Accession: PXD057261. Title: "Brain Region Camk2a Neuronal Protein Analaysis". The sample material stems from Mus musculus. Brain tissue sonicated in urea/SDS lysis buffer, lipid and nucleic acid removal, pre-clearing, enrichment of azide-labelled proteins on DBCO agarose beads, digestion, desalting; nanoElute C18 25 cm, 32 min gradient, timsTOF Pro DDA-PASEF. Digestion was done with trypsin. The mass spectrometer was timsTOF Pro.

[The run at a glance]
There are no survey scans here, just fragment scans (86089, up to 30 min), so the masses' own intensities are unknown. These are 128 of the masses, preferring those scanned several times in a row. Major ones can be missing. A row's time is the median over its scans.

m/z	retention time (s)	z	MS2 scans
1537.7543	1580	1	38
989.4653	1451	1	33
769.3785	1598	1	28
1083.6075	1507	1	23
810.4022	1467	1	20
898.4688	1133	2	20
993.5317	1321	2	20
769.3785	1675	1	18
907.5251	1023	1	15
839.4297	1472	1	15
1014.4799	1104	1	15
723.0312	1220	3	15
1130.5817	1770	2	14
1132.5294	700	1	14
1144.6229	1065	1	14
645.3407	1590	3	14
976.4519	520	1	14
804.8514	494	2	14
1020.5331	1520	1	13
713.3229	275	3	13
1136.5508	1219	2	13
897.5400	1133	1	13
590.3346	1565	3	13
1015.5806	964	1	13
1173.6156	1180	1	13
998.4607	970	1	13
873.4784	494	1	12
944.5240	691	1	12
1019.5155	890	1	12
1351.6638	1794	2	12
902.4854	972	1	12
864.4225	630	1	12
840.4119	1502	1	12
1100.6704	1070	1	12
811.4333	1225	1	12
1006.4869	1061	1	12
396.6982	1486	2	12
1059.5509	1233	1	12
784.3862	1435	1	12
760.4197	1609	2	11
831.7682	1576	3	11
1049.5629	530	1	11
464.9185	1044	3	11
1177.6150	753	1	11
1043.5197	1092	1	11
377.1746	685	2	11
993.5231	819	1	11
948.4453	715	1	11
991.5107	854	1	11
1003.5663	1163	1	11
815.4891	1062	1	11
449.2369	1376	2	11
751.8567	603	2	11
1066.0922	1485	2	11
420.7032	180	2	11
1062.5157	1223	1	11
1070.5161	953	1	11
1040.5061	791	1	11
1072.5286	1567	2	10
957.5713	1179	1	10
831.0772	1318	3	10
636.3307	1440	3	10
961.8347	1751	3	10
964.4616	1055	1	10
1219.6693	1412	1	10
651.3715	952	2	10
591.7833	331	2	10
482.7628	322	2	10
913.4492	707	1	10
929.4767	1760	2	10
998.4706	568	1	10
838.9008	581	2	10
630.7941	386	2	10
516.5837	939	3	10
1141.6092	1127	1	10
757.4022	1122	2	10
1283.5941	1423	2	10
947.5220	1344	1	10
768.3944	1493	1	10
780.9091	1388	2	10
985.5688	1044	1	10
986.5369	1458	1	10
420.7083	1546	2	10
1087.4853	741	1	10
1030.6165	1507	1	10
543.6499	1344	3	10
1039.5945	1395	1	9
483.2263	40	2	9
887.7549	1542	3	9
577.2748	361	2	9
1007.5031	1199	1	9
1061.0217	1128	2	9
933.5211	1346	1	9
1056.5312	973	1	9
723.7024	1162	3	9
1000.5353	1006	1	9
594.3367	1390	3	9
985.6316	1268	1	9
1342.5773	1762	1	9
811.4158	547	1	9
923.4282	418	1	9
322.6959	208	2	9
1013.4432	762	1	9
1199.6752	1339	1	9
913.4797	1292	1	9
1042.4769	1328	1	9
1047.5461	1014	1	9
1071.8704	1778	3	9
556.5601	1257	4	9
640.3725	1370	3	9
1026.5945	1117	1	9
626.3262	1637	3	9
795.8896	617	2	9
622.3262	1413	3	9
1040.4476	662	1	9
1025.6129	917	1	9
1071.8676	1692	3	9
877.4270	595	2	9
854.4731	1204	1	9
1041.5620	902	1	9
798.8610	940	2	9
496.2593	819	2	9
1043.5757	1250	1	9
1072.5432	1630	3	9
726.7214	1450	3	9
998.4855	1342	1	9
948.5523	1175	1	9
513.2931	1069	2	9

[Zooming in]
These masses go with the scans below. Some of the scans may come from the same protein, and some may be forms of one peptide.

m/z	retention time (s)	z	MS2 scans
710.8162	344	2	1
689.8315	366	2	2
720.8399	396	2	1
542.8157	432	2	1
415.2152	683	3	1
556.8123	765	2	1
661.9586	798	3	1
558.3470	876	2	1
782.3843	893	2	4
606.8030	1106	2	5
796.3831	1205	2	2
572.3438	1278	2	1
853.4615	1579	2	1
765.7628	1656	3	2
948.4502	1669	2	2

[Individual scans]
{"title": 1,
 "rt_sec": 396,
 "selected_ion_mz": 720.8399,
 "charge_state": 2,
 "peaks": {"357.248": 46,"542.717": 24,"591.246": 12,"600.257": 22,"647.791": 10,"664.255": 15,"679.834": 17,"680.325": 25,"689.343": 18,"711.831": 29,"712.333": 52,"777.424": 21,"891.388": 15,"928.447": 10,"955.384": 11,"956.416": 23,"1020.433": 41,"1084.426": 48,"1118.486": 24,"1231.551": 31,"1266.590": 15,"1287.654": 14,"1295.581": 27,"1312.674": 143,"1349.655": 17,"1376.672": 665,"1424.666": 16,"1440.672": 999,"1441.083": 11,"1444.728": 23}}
Candidates:
  [Acetyl]-M[Oxidation]M[Oxidation]NGRPGHEPLK (confidence 90%)
Protein: NADH dehydrogenase [ubiquinone] 1 subunit C2 (Ndufc2, Q9CQ54)
Peak assignments: 357.248 [y3]; 777.424 [y7]; 664.255 [b5]; 955.384 [b8]; 1084.426 [b9]; 542.717 [b9^2]; 591.246 [b10^2]; 647.791 [b11^2]; 600.257 [b5-64]; 891.388 [b8-64]; 1020.433 [b9-64]; 711.831 [precursor-18^2]; 712.333 [precursor-17^2]; 1440.672 [precursor]

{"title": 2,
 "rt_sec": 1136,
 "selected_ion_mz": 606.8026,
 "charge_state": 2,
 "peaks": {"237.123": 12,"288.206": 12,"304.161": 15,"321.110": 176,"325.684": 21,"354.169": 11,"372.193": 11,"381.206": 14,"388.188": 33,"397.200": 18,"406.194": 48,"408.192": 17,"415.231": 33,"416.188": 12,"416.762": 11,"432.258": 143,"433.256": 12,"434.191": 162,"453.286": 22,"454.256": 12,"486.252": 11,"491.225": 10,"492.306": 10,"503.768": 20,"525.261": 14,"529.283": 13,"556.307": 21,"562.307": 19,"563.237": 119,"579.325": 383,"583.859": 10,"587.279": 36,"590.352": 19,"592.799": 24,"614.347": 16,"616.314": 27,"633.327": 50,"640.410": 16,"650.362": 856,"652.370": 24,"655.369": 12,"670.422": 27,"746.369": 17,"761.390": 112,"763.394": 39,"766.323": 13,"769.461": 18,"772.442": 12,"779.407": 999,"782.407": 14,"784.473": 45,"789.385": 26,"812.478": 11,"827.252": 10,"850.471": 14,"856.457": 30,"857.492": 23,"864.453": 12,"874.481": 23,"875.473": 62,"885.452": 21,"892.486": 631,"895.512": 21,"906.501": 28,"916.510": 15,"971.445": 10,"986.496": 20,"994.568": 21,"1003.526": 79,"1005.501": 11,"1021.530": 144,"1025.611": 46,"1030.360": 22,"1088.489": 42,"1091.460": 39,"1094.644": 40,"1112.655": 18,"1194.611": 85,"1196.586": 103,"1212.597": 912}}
Candidates:
  [Formyl]-YELEAFKER (confidence 90%)
Protein: Hsp90 co-chaperone Cdc37 (Cdc37, Q61081)
Peak assignments: 304.161 [y2]; 432.258 [y3]; 579.325 [y4]; 650.362 [y5]; 325.684 [y5^2]; 779.407 [y6]; 892.486 [y7]; 1021.530 [y8]; 321.110 [b2]; 434.191 [b3]; 563.237 [b4]; 415.231 [y3-17]; 562.307 [y4-17]; 633.327 [y5-17]; 761.390 [y6-18]; 381.206 [y6-18^2]; 874.481 [y7-18]; 875.473 [y7-17]; 1003.526 [y8-18]; 416.188 [b3-18]; 406.194 [a3]; 1212.597 [precursor]

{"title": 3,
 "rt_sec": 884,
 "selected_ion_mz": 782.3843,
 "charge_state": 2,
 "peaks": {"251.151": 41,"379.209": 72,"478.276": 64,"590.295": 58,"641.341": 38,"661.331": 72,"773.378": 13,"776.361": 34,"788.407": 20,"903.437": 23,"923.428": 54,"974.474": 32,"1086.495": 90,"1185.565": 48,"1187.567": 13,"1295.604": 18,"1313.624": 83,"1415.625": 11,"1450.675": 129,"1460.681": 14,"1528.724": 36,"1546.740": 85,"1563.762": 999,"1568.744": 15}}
Candidates:
  LHQVYFDAPSC[Carbamidomethyl]VK (confidence 99%)
Protein: Synaptophysin (Syp, Q62277)
Peak assignments: 590.295 [y5]; 661.331 [y6]; 776.361 [y7]; 923.428 [y8]; 1086.495 [y9]; 1185.565 [y10]; 1313.624 [y11]; 1450.675 [y12]; 251.151 [b2]; 379.209 [b3]; 478.276 [b4]; 641.341 [b5]; 788.407 [b6]; 903.437 [b7]; 974.474 [b8]; 1295.604 [y11-18]; 773.378 [precursor-18^2]; 1563.762 [precursor]

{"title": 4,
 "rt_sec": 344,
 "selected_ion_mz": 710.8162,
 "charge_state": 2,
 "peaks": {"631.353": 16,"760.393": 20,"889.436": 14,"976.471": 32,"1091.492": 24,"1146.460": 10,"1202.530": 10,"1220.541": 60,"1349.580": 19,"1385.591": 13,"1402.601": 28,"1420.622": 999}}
Candidates:
  AEEDSEEAREQK (confidence 99%)
Protein: Hsp90 co-chaperone Cdc37 (Cdc37, Q61081)
Peak assignments: 631.353 [y5]; 760.393 [y6]; 889.436 [y7]; 976.471 [y8]; 1091.492 [y9]; 1220.541 [y10]; 1349.580 [y11]; 1146.460 [b10]; 1202.530 [y10-18]; 1420.622 [precursor]

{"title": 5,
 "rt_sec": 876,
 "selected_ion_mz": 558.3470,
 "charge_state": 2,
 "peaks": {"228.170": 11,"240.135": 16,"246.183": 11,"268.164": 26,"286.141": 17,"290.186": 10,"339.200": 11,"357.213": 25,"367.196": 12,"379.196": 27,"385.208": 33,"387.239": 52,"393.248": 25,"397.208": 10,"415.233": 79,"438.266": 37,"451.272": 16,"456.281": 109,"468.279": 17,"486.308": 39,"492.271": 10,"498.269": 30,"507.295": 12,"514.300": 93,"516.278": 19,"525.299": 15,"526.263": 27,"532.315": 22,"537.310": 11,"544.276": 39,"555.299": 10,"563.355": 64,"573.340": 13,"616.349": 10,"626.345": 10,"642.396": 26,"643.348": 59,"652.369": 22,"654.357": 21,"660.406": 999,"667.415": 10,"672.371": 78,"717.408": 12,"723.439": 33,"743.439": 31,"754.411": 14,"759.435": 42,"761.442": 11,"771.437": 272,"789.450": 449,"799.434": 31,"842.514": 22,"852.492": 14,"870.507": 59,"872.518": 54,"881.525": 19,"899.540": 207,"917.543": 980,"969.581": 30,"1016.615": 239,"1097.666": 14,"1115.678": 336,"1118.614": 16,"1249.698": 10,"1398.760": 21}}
Candidates:
  VVKEPLGFVK (confidence 99%)
Protein: Synaptophysin (Syp, Q62277)
Peak assignments: 246.183 [y2]; 393.248 [y3]; 563.355 [y5]; 660.406 [y6]; 789.450 [y7]; 917.543 [y8]; 1016.615 [y9]; 456.281 [b4]; 723.439 [b7]; 870.507 [b8]; 969.581 [b9]; 228.170 [y2-18]; 771.437 [y7-18]; 899.540 [y8-18]; 438.266 [b4-18]; 268.164 [b5-18^2]; 852.492 [b8-18]; 842.514 [a8]; 1115.678 [precursor]; 339.200 [int(VKE-18)]; 357.213 [int(VKE)]; 397.208 [int(EPLG)]; 415.233 [int(PLGF)]; 468.279 [int(KEPL)]; 514.300 [int(PLGFV)]

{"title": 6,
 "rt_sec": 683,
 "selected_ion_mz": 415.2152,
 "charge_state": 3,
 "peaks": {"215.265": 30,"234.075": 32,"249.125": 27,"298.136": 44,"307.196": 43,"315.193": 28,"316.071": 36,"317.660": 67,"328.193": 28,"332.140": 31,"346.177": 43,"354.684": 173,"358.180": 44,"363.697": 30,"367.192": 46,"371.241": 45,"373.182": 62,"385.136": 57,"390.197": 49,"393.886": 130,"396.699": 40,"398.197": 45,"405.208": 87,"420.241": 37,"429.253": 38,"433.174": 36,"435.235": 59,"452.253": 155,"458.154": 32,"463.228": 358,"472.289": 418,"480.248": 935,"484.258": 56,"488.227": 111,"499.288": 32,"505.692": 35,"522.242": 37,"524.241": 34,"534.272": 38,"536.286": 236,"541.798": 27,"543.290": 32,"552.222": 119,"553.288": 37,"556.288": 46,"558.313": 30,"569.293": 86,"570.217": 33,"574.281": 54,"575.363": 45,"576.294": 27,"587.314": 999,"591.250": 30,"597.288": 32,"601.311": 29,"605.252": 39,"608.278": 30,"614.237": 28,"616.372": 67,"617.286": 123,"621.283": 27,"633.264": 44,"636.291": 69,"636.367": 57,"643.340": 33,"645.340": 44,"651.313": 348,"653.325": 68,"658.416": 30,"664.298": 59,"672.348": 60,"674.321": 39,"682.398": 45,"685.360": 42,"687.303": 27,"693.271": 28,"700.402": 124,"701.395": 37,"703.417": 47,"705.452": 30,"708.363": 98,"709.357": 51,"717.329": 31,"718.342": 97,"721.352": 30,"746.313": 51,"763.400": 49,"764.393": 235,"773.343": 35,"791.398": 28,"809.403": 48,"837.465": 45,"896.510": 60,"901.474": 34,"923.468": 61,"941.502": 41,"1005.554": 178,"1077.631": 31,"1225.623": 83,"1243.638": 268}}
Candidates:
  RWHIDTIM[Oxidation]R (confidence 99%)
Protein: AP-1 complex subunit gamma-1 (Ap1g1, P22892)
Peak assignments: 435.235 [y3]; 536.286 [y4]; 651.313 [y5]; 764.393 [y6]; 901.474 [y7]; 480.248 [b3]; 708.363 [b5]; 354.684 [b5^2]; 809.403 [b6]; 405.208 [b6^2]; 371.241 [y3-64]; 472.289 [y4-64]; 587.314 [y5-64]; 700.402 [y6-64]; 463.228 [b3-17]; 576.294 [b4-17]; 791.398 [b6-18]; 396.699 [b6-17^2]; 315.193 [a2]; 452.253 [a3]; 393.886 [precursor-64^3]; 1243.638 [precursor]

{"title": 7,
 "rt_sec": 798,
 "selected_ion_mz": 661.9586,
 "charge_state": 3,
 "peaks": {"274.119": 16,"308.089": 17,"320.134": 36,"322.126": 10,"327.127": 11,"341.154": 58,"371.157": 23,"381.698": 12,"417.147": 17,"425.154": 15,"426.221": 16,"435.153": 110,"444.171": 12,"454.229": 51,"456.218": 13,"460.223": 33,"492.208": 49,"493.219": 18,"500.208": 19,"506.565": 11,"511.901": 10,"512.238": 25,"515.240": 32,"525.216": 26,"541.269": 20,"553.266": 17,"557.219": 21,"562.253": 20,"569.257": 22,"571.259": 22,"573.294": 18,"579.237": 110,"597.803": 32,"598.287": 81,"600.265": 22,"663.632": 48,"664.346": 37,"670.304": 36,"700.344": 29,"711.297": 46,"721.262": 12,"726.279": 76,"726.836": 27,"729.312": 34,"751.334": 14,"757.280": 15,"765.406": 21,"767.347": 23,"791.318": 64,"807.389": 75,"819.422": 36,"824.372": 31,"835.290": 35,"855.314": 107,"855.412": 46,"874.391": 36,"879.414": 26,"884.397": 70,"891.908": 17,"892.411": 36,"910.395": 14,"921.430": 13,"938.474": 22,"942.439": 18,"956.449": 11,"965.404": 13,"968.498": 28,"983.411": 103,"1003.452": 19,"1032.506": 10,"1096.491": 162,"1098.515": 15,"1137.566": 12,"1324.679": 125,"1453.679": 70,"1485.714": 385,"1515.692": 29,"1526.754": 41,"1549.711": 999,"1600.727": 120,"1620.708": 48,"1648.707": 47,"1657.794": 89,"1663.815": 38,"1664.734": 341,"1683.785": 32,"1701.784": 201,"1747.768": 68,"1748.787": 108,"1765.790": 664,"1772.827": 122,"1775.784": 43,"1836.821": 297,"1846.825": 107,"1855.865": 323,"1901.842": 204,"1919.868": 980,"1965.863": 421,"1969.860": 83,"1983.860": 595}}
Candidates:
  M[Oxidation]ATDPENIIKEM[Dioxidation]PMC[Carbamidomethyl]R (confidence 45%)
  M[Oxidation]ATDPENIIKEMPM[Dioxidation]C[Carbamidomethyl]R (confidence 40%)
Localization is not certain.
Protein: Synaptophysin (Syp, Q62277)
Peak assignments under the best match: 726.279 [y5]; 855.314 [y6]; 983.411 [y7]; 492.208 [y7^2]; 1096.491 [y8]; 726.836 [y11^2]; 1549.711 [y12]; 1664.734 [y13]; 1765.790 [y14]; 1836.821 [y15]; 435.153 [b4]; 965.404 [y7-18]; 1747.768 [y14-18]; 874.391 [y14-18^2]; 910.395 [y15-17^2]; 371.157 [b4-64]; 417.147 [b4-18]; 711.297 [b7-64]; 757.280 [b7-18]; 824.372 [b8-64]; 751.334 [b13-17^2]; 1983.860 [precursor]; 454.229 [int(PENI)]

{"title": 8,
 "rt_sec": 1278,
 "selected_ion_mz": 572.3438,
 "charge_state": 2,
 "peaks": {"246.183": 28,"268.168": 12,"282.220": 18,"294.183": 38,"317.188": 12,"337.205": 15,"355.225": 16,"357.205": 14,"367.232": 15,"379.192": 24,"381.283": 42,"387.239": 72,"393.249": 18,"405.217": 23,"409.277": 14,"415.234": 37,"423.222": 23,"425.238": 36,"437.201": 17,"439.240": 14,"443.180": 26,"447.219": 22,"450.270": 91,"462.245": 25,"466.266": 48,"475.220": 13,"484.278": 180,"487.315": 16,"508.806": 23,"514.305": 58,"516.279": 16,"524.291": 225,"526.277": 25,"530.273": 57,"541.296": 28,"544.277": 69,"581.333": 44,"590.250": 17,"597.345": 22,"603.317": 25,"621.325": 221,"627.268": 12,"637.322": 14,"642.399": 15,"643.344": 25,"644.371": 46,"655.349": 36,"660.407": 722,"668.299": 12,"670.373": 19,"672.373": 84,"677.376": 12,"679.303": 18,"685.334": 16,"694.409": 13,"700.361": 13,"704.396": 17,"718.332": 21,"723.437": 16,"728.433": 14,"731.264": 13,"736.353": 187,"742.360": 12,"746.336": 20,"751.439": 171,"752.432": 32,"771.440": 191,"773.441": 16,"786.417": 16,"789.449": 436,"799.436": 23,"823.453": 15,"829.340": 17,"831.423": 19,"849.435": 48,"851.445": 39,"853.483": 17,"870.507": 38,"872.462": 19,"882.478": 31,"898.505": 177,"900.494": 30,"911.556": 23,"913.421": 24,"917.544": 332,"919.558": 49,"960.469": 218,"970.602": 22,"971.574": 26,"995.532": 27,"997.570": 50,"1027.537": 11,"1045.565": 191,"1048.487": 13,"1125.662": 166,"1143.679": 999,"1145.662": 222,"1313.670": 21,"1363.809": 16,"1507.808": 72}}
Against scan 5, this peptide measures about 27.99 Da heavier. Shared peaks include that scan's y2, y3, y6, y7 and y8. Shifted by that mass: that scan's b4 to 484.278, b7 to 751.439, b8 to 898.505, b9 to 997.570.
Candidates:
  [Formyl]-VVKEPLGFVK (confidence 90%)
Protein: Synaptophysin (Syp, Q62277)
Peak assignments: 246.183 [y2]; 393.249 [y3]; 450.270 [y4]; 660.407 [y6]; 789.449 [y7]; 917.544 [y8]; 508.806 [y9^2]; 484.278 [b4]; 581.333 [b5]; 694.409 [b6]; 751.439 [b7]; 898.505 [b8]; 997.570 [b9]; 771.440 [y7-18]; 466.266 [b4-18]; 677.376 [b6-17]; 723.437 [a7]; 870.507 [a8]; 1143.679 [precursor]; 415.234 [int(PLGF)]; 514.305 [int(PLGFV)]

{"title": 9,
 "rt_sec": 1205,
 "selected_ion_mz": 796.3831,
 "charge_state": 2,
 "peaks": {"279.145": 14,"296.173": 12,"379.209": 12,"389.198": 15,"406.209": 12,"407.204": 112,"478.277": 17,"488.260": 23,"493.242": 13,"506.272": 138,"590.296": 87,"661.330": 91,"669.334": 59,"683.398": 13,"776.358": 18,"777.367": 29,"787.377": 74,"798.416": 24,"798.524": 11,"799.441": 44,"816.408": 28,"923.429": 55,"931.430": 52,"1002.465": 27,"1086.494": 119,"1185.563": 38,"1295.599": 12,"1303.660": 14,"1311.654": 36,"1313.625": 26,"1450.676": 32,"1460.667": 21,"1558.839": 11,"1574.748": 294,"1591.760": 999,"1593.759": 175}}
Compared with scan 3, the neutral mass is about 28.00 Da heavier. Shared peaks include scan 3's y5, y6, y7, y8, y9, y10, y11 and y12. Shifted by that mass: that scan's b2 to 279.145, b3 to 407.204, b4 to 506.272, b5 to 669.334, b6 to 816.408.
Candidates:
  [Formyl]-LHQVYFDAPSC[Carbamidomethyl]VK (confidence 85%)
Protein: Synaptophysin (Syp, Q62277)
Peak assignments: 406.209 [y3]; 493.242 [y4]; 590.296 [y5]; 661.330 [y6]; 776.358 [y7]; 923.429 [y8]; 1086.494 [y9]; 1185.563 [y10]; 1313.625 [y11]; 1450.676 [y12]; 279.145 [b2]; 407.204 [b3]; 506.272 [b4]; 669.334 [b5]; 816.408 [b6]; 931.430 [b7]; 1002.465 [b8]; 1295.599 [y11-18]; 389.198 [b3-18]; 488.260 [b4-18]; 379.209 [a3]; 478.277 [a4]; 787.377 [precursor-18^2]; 1591.760 [precursor]

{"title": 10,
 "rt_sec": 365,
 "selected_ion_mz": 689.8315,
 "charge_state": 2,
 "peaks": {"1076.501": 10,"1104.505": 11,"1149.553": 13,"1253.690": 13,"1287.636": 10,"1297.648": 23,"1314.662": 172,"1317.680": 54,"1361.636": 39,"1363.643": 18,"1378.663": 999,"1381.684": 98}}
Candidates:
  TQAEEREM[Oxidation]IQK (confidence 60%)
Protein: AP-1 complex subunit gamma-1 (Ap1g1, P22892), if the peptide is right
Peak assignments: 1149.553 [y9]; 1104.505 [b9]; 1076.501 [a9]; 1378.663 [precursor]

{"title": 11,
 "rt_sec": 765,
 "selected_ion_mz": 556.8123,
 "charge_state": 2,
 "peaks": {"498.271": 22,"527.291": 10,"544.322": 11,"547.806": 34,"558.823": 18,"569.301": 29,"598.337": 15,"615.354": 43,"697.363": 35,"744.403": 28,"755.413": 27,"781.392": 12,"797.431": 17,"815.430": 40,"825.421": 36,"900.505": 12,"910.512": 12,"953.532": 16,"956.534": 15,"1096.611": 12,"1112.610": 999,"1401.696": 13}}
Candidates:
  [Formyl]-LRAEAQQLR (confidence 85%)
Protein: Hsp90 co-chaperone Cdc37 (Cdc37, Q61081)
Peak assignments: 544.322 [y4]; 615.354 [y5]; 744.403 [y6]; 815.430 [y7]; 498.271 [b4]; 569.301 [b5]; 697.363 [b6]; 825.421 [b7]; 527.291 [y4-17]; 598.337 [y5-17]; 797.431 [y7-18]; 953.532 [y8-18]; 547.806 [precursor-18^2]; 1112.610 [precursor]

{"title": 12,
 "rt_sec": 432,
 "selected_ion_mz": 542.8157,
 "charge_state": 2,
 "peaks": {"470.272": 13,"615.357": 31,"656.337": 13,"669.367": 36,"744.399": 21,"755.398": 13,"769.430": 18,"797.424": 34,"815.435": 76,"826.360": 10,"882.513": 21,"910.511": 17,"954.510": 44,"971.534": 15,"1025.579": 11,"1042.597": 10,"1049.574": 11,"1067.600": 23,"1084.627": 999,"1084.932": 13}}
Compared with scan 11, this peptide measures about 27.99 Da lighter. The peaks in common include that scan's y5, y6 and y7. Moved by the same mass: scan 11's b4 to 470.272, b6 to 669.367, b7 to 797.424.
Candidates:
  LRAEAQQLR (confidence 99%)
Protein: Hsp90 co-chaperone Cdc37 (Cdc37, Q61081)
Peak assignments: 615.357 [y5]; 744.399 [y6]; 815.435 [y7]; 971.534 [y8]; 470.272 [b4]; 669.367 [b6]; 797.424 [b7]; 910.511 [b8]; 954.510 [y8-17]; 769.430 [a7]; 882.513 [a8]; 1084.627 [precursor]

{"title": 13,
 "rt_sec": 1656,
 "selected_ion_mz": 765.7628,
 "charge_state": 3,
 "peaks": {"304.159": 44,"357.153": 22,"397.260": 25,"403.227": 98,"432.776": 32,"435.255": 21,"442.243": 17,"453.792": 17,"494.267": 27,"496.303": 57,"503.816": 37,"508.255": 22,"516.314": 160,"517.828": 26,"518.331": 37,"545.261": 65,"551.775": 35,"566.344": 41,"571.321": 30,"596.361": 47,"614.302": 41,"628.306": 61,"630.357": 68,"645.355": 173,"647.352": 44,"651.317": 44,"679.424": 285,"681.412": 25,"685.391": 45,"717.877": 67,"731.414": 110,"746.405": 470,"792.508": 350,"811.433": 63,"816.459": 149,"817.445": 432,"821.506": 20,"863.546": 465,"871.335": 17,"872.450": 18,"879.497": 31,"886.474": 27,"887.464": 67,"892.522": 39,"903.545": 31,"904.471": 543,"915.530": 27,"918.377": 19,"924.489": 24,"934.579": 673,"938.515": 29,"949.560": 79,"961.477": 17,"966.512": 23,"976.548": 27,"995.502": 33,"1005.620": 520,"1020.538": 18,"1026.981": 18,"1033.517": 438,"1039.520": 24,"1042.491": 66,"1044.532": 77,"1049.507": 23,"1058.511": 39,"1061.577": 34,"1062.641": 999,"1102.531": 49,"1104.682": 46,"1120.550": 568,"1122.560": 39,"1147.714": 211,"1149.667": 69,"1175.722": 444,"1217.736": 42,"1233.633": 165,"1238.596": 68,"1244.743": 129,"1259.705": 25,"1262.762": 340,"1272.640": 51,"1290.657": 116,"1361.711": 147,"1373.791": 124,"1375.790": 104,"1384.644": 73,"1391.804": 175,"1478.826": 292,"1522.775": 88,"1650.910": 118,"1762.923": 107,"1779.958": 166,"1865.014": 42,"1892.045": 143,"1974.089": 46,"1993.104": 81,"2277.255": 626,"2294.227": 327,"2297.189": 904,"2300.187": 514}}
Candidates:
  LRAPGALLAAAGLSESATEIVER (confidence 99%)
Protein: Vacuolar protein sorting-associated protein 51 homolog (Vps51, Q3UVL4)
Peak assignments: 304.159 [y2]; 403.227 [y3]; 516.314 [y4]; 645.355 [y5]; 746.405 [y6]; 817.445 [y7]; 904.471 [y8]; 1033.517 [y9]; 1120.550 [y10]; 1233.633 [y11]; 1290.657 [y12]; 566.344 [b6]; 679.424 [b7]; 792.508 [b8]; 863.546 [b9]; 934.579 [b10]; 1005.620 [b11]; 1062.641 [b12]; 1175.722 [b13]; 1262.762 [b14]; 1391.804 [b15]; 1478.826 [b16]; 1650.910 [b18]; 1779.958 [b19]; 886.474 [y8-18]; 508.255 [y9-18^2]; 1102.531 [y10-18]; 551.775 [y10-18^2]; 1272.640 [y12-18]; 1244.743 [b14-18]; 1373.791 [b15-18]; 731.414 [b16-17^2]; 1762.923 [b19-17]; 938.515 [b20-17^2]; 1974.089 [b21-18]

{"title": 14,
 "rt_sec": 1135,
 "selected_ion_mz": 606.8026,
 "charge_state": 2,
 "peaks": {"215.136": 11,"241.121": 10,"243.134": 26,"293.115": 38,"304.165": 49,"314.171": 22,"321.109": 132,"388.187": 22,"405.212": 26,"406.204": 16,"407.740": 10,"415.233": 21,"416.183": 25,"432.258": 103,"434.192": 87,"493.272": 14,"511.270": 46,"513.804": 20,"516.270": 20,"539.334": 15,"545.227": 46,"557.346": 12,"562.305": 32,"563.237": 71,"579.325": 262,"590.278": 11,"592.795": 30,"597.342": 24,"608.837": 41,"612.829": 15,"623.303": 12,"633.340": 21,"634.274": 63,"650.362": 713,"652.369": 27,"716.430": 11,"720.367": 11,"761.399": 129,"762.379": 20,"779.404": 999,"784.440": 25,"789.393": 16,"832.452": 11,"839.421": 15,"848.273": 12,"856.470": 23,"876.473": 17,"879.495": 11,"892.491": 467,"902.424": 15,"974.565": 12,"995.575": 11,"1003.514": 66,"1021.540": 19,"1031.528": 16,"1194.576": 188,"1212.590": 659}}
Same precursor as scan 2 and at about the same time. The peaks in common include scan 2's b4, y2, y3, y4, y5, y6, y7 and y8.
Candidates:
  [Formyl]-YELEAFKER (confidence 85%)
Protein: Hsp90 co-chaperone Cdc37 (Cdc37, Q61081)
Peak assignments: 304.165 [y2]; 432.258 [y3]; 579.325 [y4]; 650.362 [y5]; 779.404 [y6]; 892.491 [y7]; 1021.540 [y8]; 511.270 [y8^2]; 321.109 [b2]; 434.192 [b3]; 563.237 [b4]; 634.274 [b5]; 415.233 [y3-17]; 562.305 [y4-17]; 633.340 [y5-17]; 761.399 [y6-18]; 762.379 [y6-17]; 1003.514 [y8-18]; 416.183 [b3-18]; 545.227 [b4-18]; 293.115 [a2]; 406.204 [a3]; 1212.590 [precursor]; 243.134 [int(EL)]; 314.171 [int(LEA)]; 405.212 [int(FKE)]

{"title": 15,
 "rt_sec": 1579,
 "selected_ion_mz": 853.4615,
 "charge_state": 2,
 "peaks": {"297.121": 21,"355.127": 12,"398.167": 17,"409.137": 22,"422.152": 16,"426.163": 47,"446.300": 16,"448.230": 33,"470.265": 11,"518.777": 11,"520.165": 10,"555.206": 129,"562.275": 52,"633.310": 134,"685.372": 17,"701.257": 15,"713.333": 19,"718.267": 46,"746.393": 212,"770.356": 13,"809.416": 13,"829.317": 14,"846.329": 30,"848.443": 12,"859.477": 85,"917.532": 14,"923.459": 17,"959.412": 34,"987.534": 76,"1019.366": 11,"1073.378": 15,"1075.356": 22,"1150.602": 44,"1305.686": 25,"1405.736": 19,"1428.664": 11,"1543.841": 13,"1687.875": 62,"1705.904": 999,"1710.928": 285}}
Candidates:
  STIVDC[Carbamidomethyl]LKDLDVSIK (confidence 60%)
Protein: AP-1 complex subunit gamma-1 (Ap1g1, P22892), if the peptide is right
Peak assignments: 446.300 [y4]; 917.532 [y8]; 1305.686 [y11]; 1705.904 [precursor]

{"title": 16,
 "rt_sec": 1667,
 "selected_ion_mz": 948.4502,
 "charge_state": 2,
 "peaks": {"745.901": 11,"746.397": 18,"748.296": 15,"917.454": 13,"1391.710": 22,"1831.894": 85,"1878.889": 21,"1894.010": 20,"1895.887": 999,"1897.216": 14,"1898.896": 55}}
Candidates:
  C[Pyro-carbamidomethyl]FDVKDVQM[Oxidation]LQDAISK (confidence 40%)
Protein: Hsp90 co-chaperone Cdc37 (Cdc37, Q61081), if the peptide is right
Peak assignments: 1391.710 [y12]; 745.901 [y13^2]; 748.296 [b6]; 1895.887 [precursor]; 746.397 [y13^2 M+1]

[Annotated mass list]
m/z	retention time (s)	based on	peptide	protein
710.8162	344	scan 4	AEEDSEEAREQK	Cdc37
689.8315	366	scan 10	TQAEEREM[Oxidation]IQK (uncertain)	Ap1g1, if the peptide is right
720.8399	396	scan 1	[Acetyl]-M[Oxidation]M[Oxidation]NGRPGHEPLK	Ndufc2
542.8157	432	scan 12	LRAEAQQLR	Cdc37
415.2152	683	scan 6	RWHIDTIM[Oxidation]R	Ap1g1
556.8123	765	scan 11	[Formyl]-LRAEAQQLR	Cdc37
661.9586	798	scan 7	M[Oxidation]ATDPENIIKEM[Dioxidation]PMC[Carbamidomethyl]R (site uncertain)	Syp
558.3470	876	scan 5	VVKEPLGFVK	Syp
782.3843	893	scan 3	LHQVYFDAPSC[Carbamidomethyl]VK	Syp
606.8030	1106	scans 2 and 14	[Formyl]-YELEAFKER	Cdc37
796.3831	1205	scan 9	[Formyl]-LHQVYFDAPSC[Carbamidomethyl]VK	Syp
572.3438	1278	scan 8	[Formyl]-VVKEPLGFVK	Syp
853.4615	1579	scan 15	STIVDC[Carbamidomethyl]LKDLDVSIK (uncertain)	Ap1g1, if the peptide is right
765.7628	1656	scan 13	LRAPGALLAAAGLSESATEIVER	Vps51
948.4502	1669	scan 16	C[Pyro-carbamidomethyl]FDVKDVQM[Oxidation]LQDAISK (only a guess)	Cdc37, if the peptide is right

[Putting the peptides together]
- Scans 2, 4, 11, 12 and 14: 3 peptides of Hsp90 co-chaperone Cdc37 (Cdc37, Q61081). These scans cover residues 85-93, 137-148 and 255-263 of its 379 residues. Scan 16 may belong here too.
- Scans 3, 5, 7, 8 and 9: 3 peptides of Synaptophysin (Syp, Q62277). These scans cover residues 21-30, 77-89 and 170-185 of its 314 residues.